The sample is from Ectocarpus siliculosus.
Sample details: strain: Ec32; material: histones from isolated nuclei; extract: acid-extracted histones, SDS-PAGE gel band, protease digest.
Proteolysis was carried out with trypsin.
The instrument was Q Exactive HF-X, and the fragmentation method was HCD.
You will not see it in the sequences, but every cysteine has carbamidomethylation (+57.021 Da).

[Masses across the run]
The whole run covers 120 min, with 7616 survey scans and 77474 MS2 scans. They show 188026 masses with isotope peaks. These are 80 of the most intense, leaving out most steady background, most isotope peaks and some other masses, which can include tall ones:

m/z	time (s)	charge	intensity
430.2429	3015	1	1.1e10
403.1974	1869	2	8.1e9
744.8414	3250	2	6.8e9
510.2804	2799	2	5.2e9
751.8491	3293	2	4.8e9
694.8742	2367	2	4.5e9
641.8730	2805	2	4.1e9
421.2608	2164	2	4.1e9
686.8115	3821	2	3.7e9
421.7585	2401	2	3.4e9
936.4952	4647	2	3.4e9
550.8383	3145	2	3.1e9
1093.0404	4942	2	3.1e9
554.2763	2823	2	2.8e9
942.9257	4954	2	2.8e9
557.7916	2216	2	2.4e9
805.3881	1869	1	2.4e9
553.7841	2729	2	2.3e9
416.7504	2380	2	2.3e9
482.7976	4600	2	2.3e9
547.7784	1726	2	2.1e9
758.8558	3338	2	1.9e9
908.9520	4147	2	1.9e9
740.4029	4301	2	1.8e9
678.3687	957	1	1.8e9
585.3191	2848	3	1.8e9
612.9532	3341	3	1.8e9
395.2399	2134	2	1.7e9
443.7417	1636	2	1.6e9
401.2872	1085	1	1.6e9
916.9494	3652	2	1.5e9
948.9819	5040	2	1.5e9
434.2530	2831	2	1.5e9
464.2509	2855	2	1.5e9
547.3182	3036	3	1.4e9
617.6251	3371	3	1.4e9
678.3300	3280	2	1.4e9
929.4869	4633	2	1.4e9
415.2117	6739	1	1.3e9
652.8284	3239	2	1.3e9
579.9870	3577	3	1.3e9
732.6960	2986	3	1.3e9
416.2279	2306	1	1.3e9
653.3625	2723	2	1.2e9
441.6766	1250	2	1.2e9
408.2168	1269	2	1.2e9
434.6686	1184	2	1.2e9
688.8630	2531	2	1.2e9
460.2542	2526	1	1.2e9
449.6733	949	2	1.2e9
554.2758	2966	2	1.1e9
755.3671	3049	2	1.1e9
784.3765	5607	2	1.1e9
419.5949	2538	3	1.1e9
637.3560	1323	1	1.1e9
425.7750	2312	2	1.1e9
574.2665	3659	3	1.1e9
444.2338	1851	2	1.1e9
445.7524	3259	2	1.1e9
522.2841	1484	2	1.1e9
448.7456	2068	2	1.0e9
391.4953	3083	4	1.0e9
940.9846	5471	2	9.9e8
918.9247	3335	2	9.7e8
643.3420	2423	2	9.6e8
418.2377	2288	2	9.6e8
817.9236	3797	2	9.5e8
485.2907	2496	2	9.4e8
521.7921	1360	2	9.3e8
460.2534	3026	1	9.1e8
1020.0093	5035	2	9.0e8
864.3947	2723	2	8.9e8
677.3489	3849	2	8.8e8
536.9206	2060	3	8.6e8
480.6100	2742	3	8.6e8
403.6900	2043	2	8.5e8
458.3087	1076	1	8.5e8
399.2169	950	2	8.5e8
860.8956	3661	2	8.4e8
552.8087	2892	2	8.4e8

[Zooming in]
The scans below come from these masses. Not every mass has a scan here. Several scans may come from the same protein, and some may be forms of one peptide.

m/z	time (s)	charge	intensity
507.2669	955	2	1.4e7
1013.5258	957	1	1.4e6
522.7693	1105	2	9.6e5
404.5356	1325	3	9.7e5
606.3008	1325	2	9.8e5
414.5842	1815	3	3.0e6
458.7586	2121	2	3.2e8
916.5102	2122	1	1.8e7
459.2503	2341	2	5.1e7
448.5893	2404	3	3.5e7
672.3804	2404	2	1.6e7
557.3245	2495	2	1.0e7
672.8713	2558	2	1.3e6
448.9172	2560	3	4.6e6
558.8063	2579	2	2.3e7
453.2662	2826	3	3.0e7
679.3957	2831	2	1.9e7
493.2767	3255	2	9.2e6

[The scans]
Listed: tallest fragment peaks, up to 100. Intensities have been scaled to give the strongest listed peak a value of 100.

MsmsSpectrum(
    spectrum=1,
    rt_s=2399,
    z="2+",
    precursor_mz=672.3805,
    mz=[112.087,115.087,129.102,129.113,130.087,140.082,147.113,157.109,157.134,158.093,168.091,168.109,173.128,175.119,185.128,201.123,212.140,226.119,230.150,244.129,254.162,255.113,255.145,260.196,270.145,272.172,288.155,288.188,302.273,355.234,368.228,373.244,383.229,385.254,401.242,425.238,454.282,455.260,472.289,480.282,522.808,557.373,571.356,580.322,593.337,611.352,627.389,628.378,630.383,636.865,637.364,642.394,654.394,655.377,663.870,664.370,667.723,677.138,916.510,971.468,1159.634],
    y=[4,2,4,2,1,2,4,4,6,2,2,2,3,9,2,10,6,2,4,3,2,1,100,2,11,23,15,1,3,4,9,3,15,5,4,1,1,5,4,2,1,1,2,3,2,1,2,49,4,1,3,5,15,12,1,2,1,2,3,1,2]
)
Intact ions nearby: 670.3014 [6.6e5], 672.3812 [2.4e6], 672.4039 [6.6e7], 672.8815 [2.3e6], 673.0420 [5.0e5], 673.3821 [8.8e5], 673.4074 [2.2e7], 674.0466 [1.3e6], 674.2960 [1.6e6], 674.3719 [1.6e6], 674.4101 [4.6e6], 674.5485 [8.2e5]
Fragment ions:
129.102	y1-H2O
130.087	y1-NH3
147.113	y1
157.134	a2
185.128	b2
260.196	y2
522.808	y9++
580.322	y10++
636.865	y11++
663.870	precursor-NH3++
916.510	y8
971.468	b9
1159.634	y10
Best candidate: AIDKNQATELLK
Certainty: fairly confident

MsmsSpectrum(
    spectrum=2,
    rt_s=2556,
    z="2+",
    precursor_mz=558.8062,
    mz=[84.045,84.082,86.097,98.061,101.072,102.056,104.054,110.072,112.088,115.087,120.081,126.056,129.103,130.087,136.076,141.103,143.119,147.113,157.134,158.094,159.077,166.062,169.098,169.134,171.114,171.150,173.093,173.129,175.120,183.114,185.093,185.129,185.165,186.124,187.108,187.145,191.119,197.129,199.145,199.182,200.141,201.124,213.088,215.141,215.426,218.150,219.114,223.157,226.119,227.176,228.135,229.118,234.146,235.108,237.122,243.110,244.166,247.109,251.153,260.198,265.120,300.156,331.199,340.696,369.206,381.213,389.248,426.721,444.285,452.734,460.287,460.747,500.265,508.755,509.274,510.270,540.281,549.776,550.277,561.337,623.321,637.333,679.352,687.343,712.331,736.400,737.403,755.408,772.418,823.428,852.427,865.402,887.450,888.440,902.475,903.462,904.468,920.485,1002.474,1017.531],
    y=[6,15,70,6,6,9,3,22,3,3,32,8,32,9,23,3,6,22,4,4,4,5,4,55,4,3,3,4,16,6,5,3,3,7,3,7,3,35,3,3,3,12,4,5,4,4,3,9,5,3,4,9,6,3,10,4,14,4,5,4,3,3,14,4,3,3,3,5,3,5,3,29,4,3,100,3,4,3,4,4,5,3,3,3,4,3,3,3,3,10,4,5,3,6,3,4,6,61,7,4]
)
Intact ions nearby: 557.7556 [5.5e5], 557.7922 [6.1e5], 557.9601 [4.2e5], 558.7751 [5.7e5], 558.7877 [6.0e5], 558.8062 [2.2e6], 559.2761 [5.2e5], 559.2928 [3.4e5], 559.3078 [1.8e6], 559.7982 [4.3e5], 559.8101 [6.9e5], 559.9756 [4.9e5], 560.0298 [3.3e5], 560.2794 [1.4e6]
Fragment ions:
84.045	imm Q-NH3
84.082	imm K-NH3
86.097	imm L/I
101.072	imm Q
120.081	imm F
129.103	y1-H2O
130.087	y1-NH3
147.113	y1
169.134	a2
173.129	int(SI-CO)
183.114	int(SI-H2O)
185.093	int(PS)
197.129	b2
200.141	int(IN-CO)
201.124	int(SI)
228.135	int(IN)
234.146	y2
235.108	int(FS)
243.110	int(NQ)
381.213	b4
460.747	y8++
500.265	y9-H2O++
509.274	y4
540.281	int(PSINQ)
623.321	y5
637.333	int(PPSINQ)
736.400	b7
823.428	y7
902.475	y8-H2O
903.462	y8-NH3
920.485	y8
1017.531	y9
Best candidate: VPPSINQFSK
Certainty: confident

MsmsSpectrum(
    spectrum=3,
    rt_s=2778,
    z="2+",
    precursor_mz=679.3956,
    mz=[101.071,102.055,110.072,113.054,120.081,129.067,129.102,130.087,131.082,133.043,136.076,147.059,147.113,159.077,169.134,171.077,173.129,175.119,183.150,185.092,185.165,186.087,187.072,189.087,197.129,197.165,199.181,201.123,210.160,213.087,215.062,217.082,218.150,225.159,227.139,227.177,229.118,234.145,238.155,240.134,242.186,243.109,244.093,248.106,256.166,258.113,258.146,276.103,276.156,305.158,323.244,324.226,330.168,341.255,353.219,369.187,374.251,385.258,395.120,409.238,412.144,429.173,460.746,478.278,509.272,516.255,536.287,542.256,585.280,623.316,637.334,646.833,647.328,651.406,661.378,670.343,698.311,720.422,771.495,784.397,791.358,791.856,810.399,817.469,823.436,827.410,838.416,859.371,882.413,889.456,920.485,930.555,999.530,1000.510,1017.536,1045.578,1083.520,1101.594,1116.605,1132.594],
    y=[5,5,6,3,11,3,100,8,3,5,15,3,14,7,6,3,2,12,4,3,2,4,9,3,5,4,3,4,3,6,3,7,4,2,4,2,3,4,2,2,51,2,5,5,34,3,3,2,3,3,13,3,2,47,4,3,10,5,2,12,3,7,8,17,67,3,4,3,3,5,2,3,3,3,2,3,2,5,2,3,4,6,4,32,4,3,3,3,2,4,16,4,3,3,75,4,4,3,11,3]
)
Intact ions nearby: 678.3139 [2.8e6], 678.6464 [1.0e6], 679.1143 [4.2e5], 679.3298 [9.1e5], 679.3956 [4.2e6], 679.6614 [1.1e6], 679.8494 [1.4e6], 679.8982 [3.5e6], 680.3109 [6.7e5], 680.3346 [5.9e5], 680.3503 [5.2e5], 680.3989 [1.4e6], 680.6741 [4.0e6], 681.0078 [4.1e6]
Relative to scan 2, the neutral mass is about 241.18 Da heavier. Shared peaks include scan 2's y1, y2, y4, y5, y7, y8, y8++ and y9.
Fragment ions:
101.071	imm Q
120.081	imm F
129.102	y1-H2O
130.087	y1-NH3
147.113	y1
169.134	int(VP-CO)
173.129	int(SI-CO)
185.092	int(PS)
197.129	int(VP)
201.123	int(SI)
225.159	b2-NH3
234.145	y2
242.186	b2
243.109	int(NQ)
323.244	b3-H2O
324.226	b3-NH3
341.255	b3
460.746	y8++
509.272	y4
623.316	y5
637.334	int(PPSINQ)
823.436	y7
920.485	y8
999.530	y9-H2O
1000.510	y9-NH3
1017.536	y9
1116.605	y10
Best candidate: LKVPPSINQFSK
Certainty: confident

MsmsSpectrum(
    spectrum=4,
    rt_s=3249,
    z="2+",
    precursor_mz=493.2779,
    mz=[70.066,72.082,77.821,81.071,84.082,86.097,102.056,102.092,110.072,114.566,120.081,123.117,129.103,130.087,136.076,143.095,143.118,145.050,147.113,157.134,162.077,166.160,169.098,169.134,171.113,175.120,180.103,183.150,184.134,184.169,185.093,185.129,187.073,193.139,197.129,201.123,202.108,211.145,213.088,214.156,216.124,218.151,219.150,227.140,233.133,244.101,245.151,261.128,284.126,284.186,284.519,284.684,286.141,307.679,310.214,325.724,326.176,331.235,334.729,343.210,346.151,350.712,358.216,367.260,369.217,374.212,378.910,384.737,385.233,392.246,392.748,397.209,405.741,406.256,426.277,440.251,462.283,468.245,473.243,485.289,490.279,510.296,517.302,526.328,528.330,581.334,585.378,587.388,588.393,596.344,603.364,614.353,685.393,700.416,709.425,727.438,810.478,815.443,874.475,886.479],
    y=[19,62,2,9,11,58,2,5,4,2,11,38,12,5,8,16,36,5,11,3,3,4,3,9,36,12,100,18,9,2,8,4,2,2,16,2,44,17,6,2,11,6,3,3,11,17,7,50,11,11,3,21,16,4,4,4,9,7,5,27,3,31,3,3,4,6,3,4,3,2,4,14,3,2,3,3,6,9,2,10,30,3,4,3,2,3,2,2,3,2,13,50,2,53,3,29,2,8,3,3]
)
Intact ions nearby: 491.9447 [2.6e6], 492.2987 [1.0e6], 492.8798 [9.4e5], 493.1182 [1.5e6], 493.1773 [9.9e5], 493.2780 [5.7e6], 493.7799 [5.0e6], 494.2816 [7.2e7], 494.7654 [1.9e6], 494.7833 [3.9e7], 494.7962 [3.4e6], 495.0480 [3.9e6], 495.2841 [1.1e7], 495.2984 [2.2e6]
Fragment ions:
70.066	imm P
72.082	imm V
86.097	imm L/I
120.081	imm F
143.118	a2
171.113	b2
175.120	y1
284.126	int(ADP)
286.141	b3
343.210	y3
350.712	y6++
358.216	int(PLF)
397.209	int(ADPL)
473.243	int(DPLF)
490.279	y4
603.364	y5
700.416	y6
815.443	y7
886.479	y8
Best candidate: VADPLFPAR
Certainty: confident

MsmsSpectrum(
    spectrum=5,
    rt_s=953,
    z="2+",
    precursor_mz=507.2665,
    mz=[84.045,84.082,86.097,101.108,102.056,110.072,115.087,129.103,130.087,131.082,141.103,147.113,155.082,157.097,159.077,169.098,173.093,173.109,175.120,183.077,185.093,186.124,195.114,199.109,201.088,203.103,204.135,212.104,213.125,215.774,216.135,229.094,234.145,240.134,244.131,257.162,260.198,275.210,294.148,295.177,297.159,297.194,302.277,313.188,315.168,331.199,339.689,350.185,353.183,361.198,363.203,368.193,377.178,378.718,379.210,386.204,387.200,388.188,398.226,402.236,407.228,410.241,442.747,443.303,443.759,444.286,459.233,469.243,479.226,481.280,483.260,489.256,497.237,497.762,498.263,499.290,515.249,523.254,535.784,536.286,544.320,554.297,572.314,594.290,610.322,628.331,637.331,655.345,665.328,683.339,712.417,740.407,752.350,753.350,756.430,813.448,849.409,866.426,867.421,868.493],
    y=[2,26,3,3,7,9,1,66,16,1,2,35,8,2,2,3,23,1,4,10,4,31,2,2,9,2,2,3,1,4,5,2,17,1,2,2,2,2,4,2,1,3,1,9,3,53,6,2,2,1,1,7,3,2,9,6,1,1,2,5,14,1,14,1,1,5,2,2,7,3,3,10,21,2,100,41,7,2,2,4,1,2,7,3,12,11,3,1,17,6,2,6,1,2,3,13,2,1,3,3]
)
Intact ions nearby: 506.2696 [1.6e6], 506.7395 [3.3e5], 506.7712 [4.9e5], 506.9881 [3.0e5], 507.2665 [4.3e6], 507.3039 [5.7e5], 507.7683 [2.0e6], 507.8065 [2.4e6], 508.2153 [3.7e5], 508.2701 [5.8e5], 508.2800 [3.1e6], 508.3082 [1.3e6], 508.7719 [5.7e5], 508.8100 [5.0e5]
Fragment ions:
84.045	imm E-H2O
84.082	imm K-NH3
101.108	imm K
102.056	a1
129.103	y1-H2O
130.087	y1-NH3
141.103	int(PA-CO)
147.113	y1
157.097	int(PS-CO)
169.098	int(PA)
173.093	a2
183.077	b2-H2O
185.093	int(PS)
186.124	int(GK)
201.088	b2
216.135	y2-H2O
234.145	y2
257.162	int(AGK)
297.159	int(GKE-H2O)
313.188	y3-H2O
315.168	int(GKE)
331.199	y3
353.183	int(PAPS)
368.193	b4-H2O
378.718	y7++
386.204	b4
398.226	y8-H2O++
402.236	y4
407.228	y8++
442.747	y9++
481.280	y5-H2O
497.237	b5-H2O
498.263	precursor-H2O++
499.290	y5
515.249	b5
594.290	b6-H2O
610.322	y6-H2O
628.331	y6
655.345	a7
665.328	b7-H2O
683.339	b7
756.430	y7
813.448	y8
849.409	b9-H2O
867.421	b9
Best candidate: EAGKEPAPSK
Certainty: confident

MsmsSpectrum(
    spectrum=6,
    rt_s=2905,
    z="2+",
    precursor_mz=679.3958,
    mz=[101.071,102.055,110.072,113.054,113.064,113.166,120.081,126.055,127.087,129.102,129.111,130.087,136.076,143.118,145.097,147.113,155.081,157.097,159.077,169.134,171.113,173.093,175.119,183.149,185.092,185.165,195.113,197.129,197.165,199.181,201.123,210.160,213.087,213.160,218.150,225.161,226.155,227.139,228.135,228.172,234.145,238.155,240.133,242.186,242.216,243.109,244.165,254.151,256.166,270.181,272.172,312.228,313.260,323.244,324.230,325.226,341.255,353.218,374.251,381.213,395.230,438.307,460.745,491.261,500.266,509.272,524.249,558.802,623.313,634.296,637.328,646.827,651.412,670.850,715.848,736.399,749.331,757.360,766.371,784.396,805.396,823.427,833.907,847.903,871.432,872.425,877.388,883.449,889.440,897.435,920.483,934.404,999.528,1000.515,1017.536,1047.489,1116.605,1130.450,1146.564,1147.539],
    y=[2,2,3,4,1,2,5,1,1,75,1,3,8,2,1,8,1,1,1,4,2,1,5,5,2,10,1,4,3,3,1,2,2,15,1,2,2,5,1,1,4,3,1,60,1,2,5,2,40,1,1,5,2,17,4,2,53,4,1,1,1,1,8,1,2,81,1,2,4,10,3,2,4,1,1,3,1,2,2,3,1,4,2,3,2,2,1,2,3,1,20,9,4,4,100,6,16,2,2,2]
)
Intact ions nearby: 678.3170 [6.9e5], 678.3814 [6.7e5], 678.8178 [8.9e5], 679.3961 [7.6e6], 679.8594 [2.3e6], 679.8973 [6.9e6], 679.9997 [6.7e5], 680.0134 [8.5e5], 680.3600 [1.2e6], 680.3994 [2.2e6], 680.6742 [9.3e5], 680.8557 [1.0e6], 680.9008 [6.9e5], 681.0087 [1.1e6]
Same precursor as scan 3, but 2 min later. Shared peaks include scan 3's y2, y4, y5, y7, y8, y8++, y9 and y10.
Fragment ions:
101.071	imm Q
120.081	imm F
129.102	y1-H2O
130.087	y1-NH3
147.113	y1
157.097	int(PS-CO)
169.134	int(VP-CO)
185.092	int(PS)
195.113	int(PP)
197.129	int(VP)
201.123	int(SI)
225.161	b2-NH3
228.135	int(IN)
228.172	int(KV)
234.145	y2
242.186	b2
243.109	int(NQ)
313.260	a3
323.244	b3-H2O
324.230	b3-NH3
341.255	b3
381.213	y3
395.230	int(PPSI)
438.307	b4
460.745	y8++
491.261	y4-H2O
500.266	y9-H2O++
509.272	y4
558.802	y10++
623.313	y5
637.328	int(PPSINQ)
736.399	y6
823.427	y7
920.483	y8
999.528	y9-H2O
1000.515	y9-NH3
1017.536	y9
1116.605	y10
Best candidate: LKVPPSINQFSK
Certainty: confident

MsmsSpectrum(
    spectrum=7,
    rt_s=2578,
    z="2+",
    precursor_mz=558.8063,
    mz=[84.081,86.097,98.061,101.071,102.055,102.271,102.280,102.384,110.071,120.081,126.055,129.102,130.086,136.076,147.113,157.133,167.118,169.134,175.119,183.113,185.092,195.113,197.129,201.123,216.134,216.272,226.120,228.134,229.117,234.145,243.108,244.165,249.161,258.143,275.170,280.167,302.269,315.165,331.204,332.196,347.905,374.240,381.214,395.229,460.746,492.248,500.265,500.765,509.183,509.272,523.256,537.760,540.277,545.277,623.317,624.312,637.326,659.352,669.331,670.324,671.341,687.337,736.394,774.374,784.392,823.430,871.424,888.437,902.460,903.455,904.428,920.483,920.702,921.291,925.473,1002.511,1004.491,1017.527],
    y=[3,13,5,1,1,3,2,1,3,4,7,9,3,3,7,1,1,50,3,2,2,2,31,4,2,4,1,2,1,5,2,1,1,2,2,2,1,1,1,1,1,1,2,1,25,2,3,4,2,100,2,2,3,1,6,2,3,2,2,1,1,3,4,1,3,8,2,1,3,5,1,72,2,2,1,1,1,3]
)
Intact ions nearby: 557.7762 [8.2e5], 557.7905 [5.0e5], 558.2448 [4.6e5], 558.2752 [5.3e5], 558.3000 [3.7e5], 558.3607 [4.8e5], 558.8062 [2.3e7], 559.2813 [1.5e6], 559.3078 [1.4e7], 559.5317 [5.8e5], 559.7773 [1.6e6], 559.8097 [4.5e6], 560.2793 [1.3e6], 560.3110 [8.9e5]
Same precursor as scan 2 and at about the same time. Shared peaks include that scan's b7, y1, y2, y4, y5, y7, y8 and y8++.
Fragment ions:
84.081	imm K-NH3
86.097	imm L/I
101.071	imm Q
120.081	imm F
129.102	y1-H2O
130.086	y1-NH3
147.113	y1
167.118	int(PP-CO)
169.134	a2
183.113	int(SI-H2O)
185.092	int(PS)
195.113	int(PP)
197.129	b2
201.123	int(SI)
216.134	y2-H2O
228.134	int(IN)
234.145	y2
243.108	int(NQ)
315.165	int(SIN)
381.214	b4
395.229	int(PPSI)
460.746	y8++
492.248	y4-NH3
500.265	y9-H2O++
500.765	y9-H2O++ M+1
509.272	y4
540.277	int(PSINQ)
623.317	y5
637.326	int(PPSINQ)
736.394	b7
823.430	y7
903.455	y8-NH3
920.483	y8
Best candidate: VPPSINQFSK
Certainty: confident

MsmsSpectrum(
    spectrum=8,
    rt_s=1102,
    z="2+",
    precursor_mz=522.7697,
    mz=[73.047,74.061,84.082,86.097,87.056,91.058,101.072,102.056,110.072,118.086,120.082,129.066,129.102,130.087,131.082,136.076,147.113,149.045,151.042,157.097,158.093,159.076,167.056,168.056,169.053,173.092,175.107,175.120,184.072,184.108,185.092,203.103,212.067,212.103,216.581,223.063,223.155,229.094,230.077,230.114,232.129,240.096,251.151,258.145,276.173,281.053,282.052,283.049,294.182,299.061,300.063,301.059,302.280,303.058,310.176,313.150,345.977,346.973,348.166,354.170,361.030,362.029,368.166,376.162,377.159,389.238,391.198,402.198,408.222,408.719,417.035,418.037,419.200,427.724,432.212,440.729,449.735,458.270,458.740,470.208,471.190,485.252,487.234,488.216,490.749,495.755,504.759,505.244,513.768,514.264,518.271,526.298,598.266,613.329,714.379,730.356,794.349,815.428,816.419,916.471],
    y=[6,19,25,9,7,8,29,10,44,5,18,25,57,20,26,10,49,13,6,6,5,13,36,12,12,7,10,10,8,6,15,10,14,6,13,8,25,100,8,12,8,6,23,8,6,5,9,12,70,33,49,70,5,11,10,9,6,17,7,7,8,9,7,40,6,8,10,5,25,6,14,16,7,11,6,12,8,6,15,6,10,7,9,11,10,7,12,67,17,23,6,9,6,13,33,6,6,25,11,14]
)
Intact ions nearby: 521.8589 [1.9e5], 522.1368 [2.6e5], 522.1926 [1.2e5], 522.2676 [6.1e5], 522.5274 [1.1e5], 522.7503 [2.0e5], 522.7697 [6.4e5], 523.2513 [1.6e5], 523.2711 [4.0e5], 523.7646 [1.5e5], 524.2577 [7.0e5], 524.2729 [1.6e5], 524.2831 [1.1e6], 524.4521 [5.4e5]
Fragment ions:
74.061	imm T
84.082	imm K-NH3
86.097	imm L/I
101.072	a2
102.056	imm E
110.072	imm H
129.066	b2
129.102	y1-H2O
130.087	y1-NH3
147.113	y1
212.103	b3-H2O
230.114	b3
258.145	y2-H2O
313.150	b4-H2O
389.238	y3
408.222	y7++
432.212	b5
449.735	y8-H2O++
458.740	y8++
485.252	y9-H2O++
513.768	precursor-H2O++
514.264	precursor-NH3++
526.298	y4
613.329	y5
714.379	y6
815.428	y7
916.471	y8
Best candidate: GATTTSHLEK
Certainty: confident

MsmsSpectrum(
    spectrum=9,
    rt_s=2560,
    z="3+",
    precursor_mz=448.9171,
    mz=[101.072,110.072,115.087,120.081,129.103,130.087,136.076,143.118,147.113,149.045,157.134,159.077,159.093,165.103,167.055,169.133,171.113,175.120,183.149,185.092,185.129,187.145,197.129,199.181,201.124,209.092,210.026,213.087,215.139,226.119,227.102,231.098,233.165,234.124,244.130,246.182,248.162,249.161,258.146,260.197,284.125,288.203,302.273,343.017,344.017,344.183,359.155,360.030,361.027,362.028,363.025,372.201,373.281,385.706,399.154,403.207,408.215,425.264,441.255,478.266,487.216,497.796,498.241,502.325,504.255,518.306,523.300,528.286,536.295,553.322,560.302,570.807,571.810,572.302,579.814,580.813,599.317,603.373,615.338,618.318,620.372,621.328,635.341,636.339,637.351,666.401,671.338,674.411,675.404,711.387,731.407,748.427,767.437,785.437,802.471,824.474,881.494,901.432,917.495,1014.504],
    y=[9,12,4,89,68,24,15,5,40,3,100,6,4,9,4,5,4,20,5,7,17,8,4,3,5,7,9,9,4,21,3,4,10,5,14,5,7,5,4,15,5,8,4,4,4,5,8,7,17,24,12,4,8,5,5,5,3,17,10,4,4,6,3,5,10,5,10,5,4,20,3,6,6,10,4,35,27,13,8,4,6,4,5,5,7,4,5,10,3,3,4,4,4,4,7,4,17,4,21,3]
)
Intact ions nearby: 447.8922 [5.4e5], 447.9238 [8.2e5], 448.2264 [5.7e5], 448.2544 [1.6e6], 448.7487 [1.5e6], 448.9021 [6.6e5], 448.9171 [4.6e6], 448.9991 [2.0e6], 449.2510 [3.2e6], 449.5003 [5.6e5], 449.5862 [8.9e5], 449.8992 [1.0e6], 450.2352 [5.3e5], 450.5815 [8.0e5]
Compared with scan 1, the neutral mass is about 0.98 Da heavier. The peaks in common include that scan's b2, y1 and y2. Shifted by that mass, divided by the ion's charge: scan 1's y8 to 917.495, y9++ to 523.300, y10++ to 580.813, y11++ to 637.351.
Fragment ions:
101.072	imm Q
129.103	y1-H2O
130.087	y1-NH3
147.113	y1
157.134	a2
185.129	b2
187.145	y3++
260.197	y2
344.183	int(TEL)
359.155	int(DKN(deam))
373.281	y3
487.216	int(DKN(deam)Q)
502.325	y4
523.300	y9++
571.810	y10-H2O++
572.302	y10-NH3++
580.813	y10++
603.373	y5
637.351	y11++
671.338	b6
674.411	y6
785.437	y7-NH3
802.471	y7
917.495	y8
Best candidate: AIDKN(deam)QATELLK
Certainty: fairly confident
Runners-up: AIDKNQ(deam)ATELLK (doubtful)
Too few site-determining ions to place the modification firmly.

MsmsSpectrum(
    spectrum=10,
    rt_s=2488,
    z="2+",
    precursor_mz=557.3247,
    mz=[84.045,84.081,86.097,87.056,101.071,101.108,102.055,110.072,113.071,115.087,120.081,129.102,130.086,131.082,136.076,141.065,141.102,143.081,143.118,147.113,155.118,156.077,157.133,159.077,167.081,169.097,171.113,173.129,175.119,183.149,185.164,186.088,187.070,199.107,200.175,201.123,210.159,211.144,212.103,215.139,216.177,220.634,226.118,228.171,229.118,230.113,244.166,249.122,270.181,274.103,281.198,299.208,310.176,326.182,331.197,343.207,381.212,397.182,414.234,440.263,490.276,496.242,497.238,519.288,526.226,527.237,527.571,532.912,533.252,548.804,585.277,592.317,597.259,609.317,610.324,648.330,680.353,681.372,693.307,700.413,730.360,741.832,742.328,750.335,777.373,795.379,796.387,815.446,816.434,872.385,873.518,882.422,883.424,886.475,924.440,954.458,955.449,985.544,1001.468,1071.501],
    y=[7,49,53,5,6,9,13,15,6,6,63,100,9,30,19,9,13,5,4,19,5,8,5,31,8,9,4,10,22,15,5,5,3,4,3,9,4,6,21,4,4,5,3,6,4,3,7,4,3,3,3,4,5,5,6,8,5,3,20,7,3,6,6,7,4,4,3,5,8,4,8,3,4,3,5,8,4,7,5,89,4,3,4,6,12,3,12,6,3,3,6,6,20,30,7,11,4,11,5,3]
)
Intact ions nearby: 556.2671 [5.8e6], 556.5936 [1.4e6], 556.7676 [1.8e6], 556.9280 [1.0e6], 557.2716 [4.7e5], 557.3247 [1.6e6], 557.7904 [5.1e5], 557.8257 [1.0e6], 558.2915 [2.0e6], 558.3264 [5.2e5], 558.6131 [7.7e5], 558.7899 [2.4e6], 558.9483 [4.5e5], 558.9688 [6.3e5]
Against scan 4, the neutral mass is about 128.09 Da heavier. The peaks in common include scan 4's y1, y3, y4, y6, y7 and y8. Moved by the same mass: that scan's b2 to 299.208 (b3 here), b3 to 414.234 (b4 here).
Fragment ions:
84.081	imm K-NH3
86.097	imm L/I
101.108	a1
120.081	imm F
175.119	y1
200.175	a2
210.159	b2-H2O
211.144	b2-NH3
228.171	b2
281.198	b3-H2O
299.208	b3
326.182	y3-NH3
343.207	y3
414.234	b4
490.276	y4
548.804	precursor-NH3++
700.413	y6
815.446	y7
886.475	y8
985.544	y9
Best candidate: KVADPLFPAR
Certainty: confident
Likely interfering peptide: ASASDALDAYK, 2+, precursor 556.27. Ions: y1 147.113, b2 159.077, b3 230.113, y2 310.176, y3 381.212, y4 496.242, y8 882.422

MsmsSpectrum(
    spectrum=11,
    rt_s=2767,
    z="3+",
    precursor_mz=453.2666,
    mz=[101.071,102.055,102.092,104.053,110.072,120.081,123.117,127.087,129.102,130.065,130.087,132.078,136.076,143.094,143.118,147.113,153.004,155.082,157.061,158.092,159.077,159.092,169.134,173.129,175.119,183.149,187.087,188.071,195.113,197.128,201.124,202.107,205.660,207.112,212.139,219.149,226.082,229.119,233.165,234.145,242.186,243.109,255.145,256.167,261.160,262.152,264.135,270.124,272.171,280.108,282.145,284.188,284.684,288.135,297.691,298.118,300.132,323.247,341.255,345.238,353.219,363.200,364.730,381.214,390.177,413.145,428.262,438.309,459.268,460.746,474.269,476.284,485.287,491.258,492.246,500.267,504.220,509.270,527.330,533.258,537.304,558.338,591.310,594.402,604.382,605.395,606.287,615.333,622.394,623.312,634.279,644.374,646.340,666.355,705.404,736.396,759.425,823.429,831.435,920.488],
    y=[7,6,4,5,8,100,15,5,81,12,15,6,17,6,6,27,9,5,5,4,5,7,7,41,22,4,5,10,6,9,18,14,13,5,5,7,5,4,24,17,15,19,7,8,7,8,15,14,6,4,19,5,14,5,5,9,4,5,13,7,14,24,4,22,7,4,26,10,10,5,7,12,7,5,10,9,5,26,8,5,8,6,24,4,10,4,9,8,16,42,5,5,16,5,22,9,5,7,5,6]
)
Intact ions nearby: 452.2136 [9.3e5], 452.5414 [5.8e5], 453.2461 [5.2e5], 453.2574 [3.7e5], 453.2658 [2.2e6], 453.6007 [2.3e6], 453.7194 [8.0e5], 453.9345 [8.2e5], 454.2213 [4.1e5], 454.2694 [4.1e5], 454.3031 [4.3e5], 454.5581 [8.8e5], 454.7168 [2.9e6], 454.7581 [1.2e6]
Same neutral mass as scan 6, at another charge, but 2 min earlier. Recurring here: scan 6's y2, y3, y4, y5, y6, y7, y8 and y8++.
Fragment ions:
101.071	imm Q
120.081	imm F
129.102	y1-H2O
130.087	y1-NH3
147.113	y1
234.145	y2
242.186	b2
264.135	int(PPS-H2O)
282.145	int(PPS)
323.247	b3-H2O
341.255	b3
363.200	y3-H2O
381.214	y3
390.177	int(NQF)
438.309	b4
460.746	y8++
491.258	y4-H2O
492.246	y4-NH3
500.267	y9-H2O++
509.270	y4
594.402	a6
604.382	b6-H2O
606.287	y5-NH3
622.394	b6
623.312	y5
736.396	y6
823.429	y7
920.488	y8
Best candidate: LKVPPSINQFSK
Certainty: confident

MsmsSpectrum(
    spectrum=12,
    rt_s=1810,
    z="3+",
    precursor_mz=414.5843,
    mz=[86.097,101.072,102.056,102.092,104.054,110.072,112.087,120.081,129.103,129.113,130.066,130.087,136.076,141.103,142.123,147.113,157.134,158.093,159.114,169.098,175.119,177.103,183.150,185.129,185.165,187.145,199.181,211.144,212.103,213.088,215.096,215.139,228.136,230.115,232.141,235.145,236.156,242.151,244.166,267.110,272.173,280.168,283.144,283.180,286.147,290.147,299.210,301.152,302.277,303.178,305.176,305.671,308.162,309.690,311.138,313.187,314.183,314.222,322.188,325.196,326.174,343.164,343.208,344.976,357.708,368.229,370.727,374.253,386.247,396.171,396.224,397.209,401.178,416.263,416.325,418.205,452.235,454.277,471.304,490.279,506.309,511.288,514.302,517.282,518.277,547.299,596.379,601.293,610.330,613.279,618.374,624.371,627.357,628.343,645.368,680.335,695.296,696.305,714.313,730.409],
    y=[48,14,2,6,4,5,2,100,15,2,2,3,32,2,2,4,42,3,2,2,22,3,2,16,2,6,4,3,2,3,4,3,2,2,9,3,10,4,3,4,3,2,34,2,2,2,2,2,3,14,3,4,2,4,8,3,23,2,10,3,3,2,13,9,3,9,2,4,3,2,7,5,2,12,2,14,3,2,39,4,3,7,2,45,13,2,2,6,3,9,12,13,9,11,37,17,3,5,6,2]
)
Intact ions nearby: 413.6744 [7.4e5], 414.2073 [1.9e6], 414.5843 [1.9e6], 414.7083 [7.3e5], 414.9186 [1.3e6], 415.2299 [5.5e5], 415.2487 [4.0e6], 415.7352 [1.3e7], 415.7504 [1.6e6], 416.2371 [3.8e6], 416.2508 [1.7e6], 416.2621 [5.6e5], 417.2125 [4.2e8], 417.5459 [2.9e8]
Relative to scan 10, the neutral mass is about 128.10 Da heavier. Shared peaks include that scan's b3. Shifted by that mass: that scan's y3 to 471.304 (y4 here), y4 to 618.374 (y5 here).
Fragment ions:
86.097	imm L/I
112.087	imm R-NH3
120.081	imm F
129.103	y1-H2O
129.113	imm R
130.087	y1-NH3
141.103	b3-H2O++
147.113	y1
211.144	b2-NH3
236.156	y4++
299.210	b3
309.690	y5++
325.196	int(PAR)
326.174	int(DPL)
374.253	y3
396.224	b4-H2O
397.209	b4-NH3
454.277	y4-NH3
471.304	y4
511.288	b5
596.379	a6
618.374	y5
624.371	b6
Best candidate: KVADPLFPARK
Certainty: confident

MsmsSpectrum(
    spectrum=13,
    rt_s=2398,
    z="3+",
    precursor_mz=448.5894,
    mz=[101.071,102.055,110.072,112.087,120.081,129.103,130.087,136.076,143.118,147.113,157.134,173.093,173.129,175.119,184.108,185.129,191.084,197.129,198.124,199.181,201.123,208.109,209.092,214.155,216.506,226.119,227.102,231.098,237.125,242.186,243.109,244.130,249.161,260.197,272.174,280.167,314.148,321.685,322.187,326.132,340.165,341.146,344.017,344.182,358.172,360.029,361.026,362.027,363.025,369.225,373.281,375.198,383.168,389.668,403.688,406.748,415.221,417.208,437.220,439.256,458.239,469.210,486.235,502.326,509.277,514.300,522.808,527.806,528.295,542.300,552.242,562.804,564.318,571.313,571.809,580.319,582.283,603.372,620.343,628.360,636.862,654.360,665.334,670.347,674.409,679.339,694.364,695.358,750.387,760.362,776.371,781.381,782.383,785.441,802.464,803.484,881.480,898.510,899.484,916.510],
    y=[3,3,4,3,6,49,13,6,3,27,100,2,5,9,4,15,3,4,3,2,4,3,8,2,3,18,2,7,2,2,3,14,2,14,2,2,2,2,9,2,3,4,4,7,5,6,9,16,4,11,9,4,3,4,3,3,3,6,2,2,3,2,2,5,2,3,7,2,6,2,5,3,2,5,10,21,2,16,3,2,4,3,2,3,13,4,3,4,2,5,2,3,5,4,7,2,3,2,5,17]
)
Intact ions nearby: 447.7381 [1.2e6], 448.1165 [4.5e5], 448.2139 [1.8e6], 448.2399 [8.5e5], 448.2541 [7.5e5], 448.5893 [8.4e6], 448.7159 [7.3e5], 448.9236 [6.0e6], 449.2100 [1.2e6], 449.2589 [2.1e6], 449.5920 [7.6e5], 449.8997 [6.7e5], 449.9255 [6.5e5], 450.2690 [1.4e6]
Same neutral mass as scan 1, in a different charge state and at about the same time. Recurring here: scan 1's b2, y1, y2, y8, y9++, y10++ and y11++.
Fragment ions:
101.071	imm Q
102.055	imm E
129.103	y1-H2O
130.087	y1-NH3
147.113	y1
157.134	a2
173.093	int(AT)
185.129	b2
231.098	int(TE)
242.186	y2-H2O
243.109	int(NQ)
244.130	int(DK)
260.197	y2
314.148	int(NQA)
344.182	int(TEL)
358.172	int(DKN)
373.281	y3
415.221	int(ATEL)
502.326	y4
522.808	y9++
571.313	y10-H2O++
571.809	y10-NH3++
580.319	y10++
603.372	y5
636.862	y11++
670.347	b6
674.409	y6
785.441	y7-NH3
802.464	y7
899.484	y8-NH3
916.510	y8
Best candidate: AIDKNQATELLK
Certainty: confident

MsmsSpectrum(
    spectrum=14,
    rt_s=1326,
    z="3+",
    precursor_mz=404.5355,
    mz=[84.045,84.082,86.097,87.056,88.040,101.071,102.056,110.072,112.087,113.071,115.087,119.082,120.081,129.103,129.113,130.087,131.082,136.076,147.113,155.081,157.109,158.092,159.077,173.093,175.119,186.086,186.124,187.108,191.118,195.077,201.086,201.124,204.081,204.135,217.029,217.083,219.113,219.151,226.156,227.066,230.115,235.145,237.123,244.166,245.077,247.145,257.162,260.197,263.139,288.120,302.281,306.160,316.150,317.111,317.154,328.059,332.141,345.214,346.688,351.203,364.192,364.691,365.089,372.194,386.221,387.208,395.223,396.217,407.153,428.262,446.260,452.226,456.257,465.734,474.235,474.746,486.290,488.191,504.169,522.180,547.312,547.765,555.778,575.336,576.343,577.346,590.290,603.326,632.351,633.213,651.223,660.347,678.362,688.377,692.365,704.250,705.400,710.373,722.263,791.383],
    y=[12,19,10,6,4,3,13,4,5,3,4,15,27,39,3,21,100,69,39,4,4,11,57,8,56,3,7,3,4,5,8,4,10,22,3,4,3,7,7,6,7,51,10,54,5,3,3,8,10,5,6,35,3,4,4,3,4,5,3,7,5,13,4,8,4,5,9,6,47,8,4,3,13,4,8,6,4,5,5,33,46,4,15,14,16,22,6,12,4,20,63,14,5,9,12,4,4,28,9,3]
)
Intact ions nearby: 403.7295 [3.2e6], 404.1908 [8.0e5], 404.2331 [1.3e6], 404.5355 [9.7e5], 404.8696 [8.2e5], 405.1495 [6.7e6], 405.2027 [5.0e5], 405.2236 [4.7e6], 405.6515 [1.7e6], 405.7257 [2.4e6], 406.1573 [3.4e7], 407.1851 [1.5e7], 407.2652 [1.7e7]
Fragment ions:
87.056	imm N
112.087	imm R-NH3
129.113	imm R
136.076	imm Y
157.109	y1-H2O
158.092	y1-NH3
175.119	y1
237.123	a2
452.226	y3
465.734	y8-NH3++
555.778	y9++
791.383	y7
Best candidate: TYRPGNANYR
Certainty: fairly confident
Likely interfering peptide: VYTTTPK, 2+, precursor 405.22. Ions: y1 147.113, y2 244.166, b2 263.139, y3 345.214, y4 446.260, y5 547.312, y6 710.373

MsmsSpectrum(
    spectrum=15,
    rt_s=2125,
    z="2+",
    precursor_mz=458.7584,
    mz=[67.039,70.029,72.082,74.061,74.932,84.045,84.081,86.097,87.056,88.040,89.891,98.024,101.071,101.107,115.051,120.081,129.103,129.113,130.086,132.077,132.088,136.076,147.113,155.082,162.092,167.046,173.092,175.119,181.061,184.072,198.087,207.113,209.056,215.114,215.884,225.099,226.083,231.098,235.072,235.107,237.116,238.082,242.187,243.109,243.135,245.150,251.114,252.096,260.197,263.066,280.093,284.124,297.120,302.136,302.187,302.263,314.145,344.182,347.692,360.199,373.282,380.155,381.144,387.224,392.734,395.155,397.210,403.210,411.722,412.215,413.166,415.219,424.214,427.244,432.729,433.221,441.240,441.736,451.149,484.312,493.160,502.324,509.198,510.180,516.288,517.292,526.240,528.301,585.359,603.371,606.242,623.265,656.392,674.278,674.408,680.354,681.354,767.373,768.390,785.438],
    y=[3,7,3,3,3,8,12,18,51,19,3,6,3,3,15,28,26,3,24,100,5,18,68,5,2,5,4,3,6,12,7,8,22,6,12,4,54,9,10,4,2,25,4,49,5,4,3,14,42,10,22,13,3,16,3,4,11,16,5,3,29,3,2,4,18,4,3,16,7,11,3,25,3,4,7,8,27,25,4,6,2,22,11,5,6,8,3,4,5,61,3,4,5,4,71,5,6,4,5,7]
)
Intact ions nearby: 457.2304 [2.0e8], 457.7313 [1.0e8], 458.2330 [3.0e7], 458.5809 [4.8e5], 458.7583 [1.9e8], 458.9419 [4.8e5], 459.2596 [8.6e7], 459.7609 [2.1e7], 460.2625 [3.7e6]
Compared with scan 13, the neutral mass is about 427.24 Da lighter. Shared peaks include scan 13's y1, y2, y3, y4, y5 and y6. Shifted by that mass: that scan's b6 to 243.109 (b2 here).
Fragment ions:
74.061	imm T
84.045	imm E-H2O
84.081	imm K-NH3
86.097	imm L/I
87.056	a1
101.071	imm Q
101.107	imm K
129.103	y1-H2O
130.086	y1-NH3
147.113	y1
155.082	int(AT-H2O)
173.092	int(AT)
215.114	a2
225.099	b2-H2O
226.083	b2-NH3
231.098	int(TE)
242.187	y2-H2O
243.109	b2
243.135	int(EL)
260.197	y2
284.124	int(ATE-H2O)
297.120	b3-NH3
302.136	int(ATE)
302.187	y5++
314.145	b3
344.182	int(TEL)
373.282	y3
392.734	y7-H2O++
415.219	int(ATEL)
484.312	y4-H2O
502.324	y4
585.359	y5-H2O
603.371	y5
656.392	y6-H2O
674.408	y6
785.438	y7-NH3
Best candidate: NQATELLK
Certainty: confident

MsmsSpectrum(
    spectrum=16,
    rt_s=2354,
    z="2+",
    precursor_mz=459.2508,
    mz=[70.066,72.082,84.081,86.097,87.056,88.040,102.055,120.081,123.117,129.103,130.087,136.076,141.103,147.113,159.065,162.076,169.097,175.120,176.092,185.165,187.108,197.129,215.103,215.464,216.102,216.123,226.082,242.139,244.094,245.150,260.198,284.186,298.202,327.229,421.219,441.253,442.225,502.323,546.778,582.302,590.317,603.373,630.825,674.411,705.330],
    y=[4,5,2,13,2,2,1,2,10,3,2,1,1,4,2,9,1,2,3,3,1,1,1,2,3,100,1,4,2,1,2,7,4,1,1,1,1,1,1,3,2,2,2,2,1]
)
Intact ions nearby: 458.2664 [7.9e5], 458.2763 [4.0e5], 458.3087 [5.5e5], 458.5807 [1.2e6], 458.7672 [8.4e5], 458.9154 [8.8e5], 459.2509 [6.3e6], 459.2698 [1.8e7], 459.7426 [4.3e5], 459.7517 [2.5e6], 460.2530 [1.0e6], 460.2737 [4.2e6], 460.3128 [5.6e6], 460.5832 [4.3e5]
Fragment ions:
84.081	imm K-NH3
86.097	imm L/I
87.056	a1
102.055	imm E
129.103	y1-H2O
130.087	y1-NH3
147.113	y1
216.102	a2
226.082	b2-H2O
244.094	b2
260.198	y2
502.323	y4
603.373	y5
674.411	y6
Best candidate: NQ(deam)ATELLK
Certainty: tentative
Runners-up: N(deam)QATELLK (tentative)
Too few site-determining ions to place the modification firmly.

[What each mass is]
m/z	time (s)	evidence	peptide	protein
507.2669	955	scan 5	EAGKEPAPSK	60S ribosomal protein L7a (D8LN40)
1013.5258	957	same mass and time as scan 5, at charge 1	EAGKEPAPSK	60S ribosomal protein L7a (D8LN40)
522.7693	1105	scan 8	GATTTSHLEK	UBC
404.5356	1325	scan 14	TYRPGNANYR	UBC
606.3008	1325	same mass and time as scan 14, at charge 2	TYRPGNANYR	UBC
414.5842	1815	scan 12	KVADPLFPARK	60S ribosomal protein L7a (D8LN40)
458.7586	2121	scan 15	NQATELLK	60S ribosomal protein L7a (D8LN40)
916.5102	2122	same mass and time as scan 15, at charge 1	NQATELLK	60S ribosomal protein L7a (D8LN40)
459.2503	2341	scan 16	NQ(deam)ATELLK (site uncertain)	60S ribosomal protein L7a (D8LN40)
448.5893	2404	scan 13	AIDKNQATELLK	60S ribosomal protein L7a (D8LN40)
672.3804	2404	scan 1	AIDKNQATELLK	60S ribosomal protein L7a (D8LN40)
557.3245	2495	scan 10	KVADPLFPAR	60S ribosomal protein L7a (D8LN40)
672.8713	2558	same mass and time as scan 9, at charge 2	AIDKN(deam)QATELLK (site uncertain)	60S ribosomal protein L7a (D8LN40)
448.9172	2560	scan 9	AIDKN(deam)QATELLK (site uncertain)	60S ribosomal protein L7a (D8LN40)
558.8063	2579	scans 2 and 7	VPPSINQFSK	60S ribosomal protein L7a (D8LN40)
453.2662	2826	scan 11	LKVPPSINQFSK	60S ribosomal protein L7a (D8LN40)
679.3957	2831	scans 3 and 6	LKVPPSINQFSK	60S ribosomal protein L7a (D8LN40)
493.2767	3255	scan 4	VADPLFPAR	60S ribosomal protein L7a (D8LN40)

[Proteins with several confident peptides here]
- Scans 1, 2, 3, 4, 5, 6, 7, 9, 10, 11, 12, 13, 15 and 16: 8 peptides of 60S ribosomal protein L7a (Esi_0043_0040, D8LN40). These scans cover residues 18-28, 66-89 and 114-123 of its 256 residues.
- Scans 8 and 14: 2 peptides of Ubiquitin-conjugating enzyme (UBC, D7FQY7). These scans cover residues 157-176 of its 317 residues.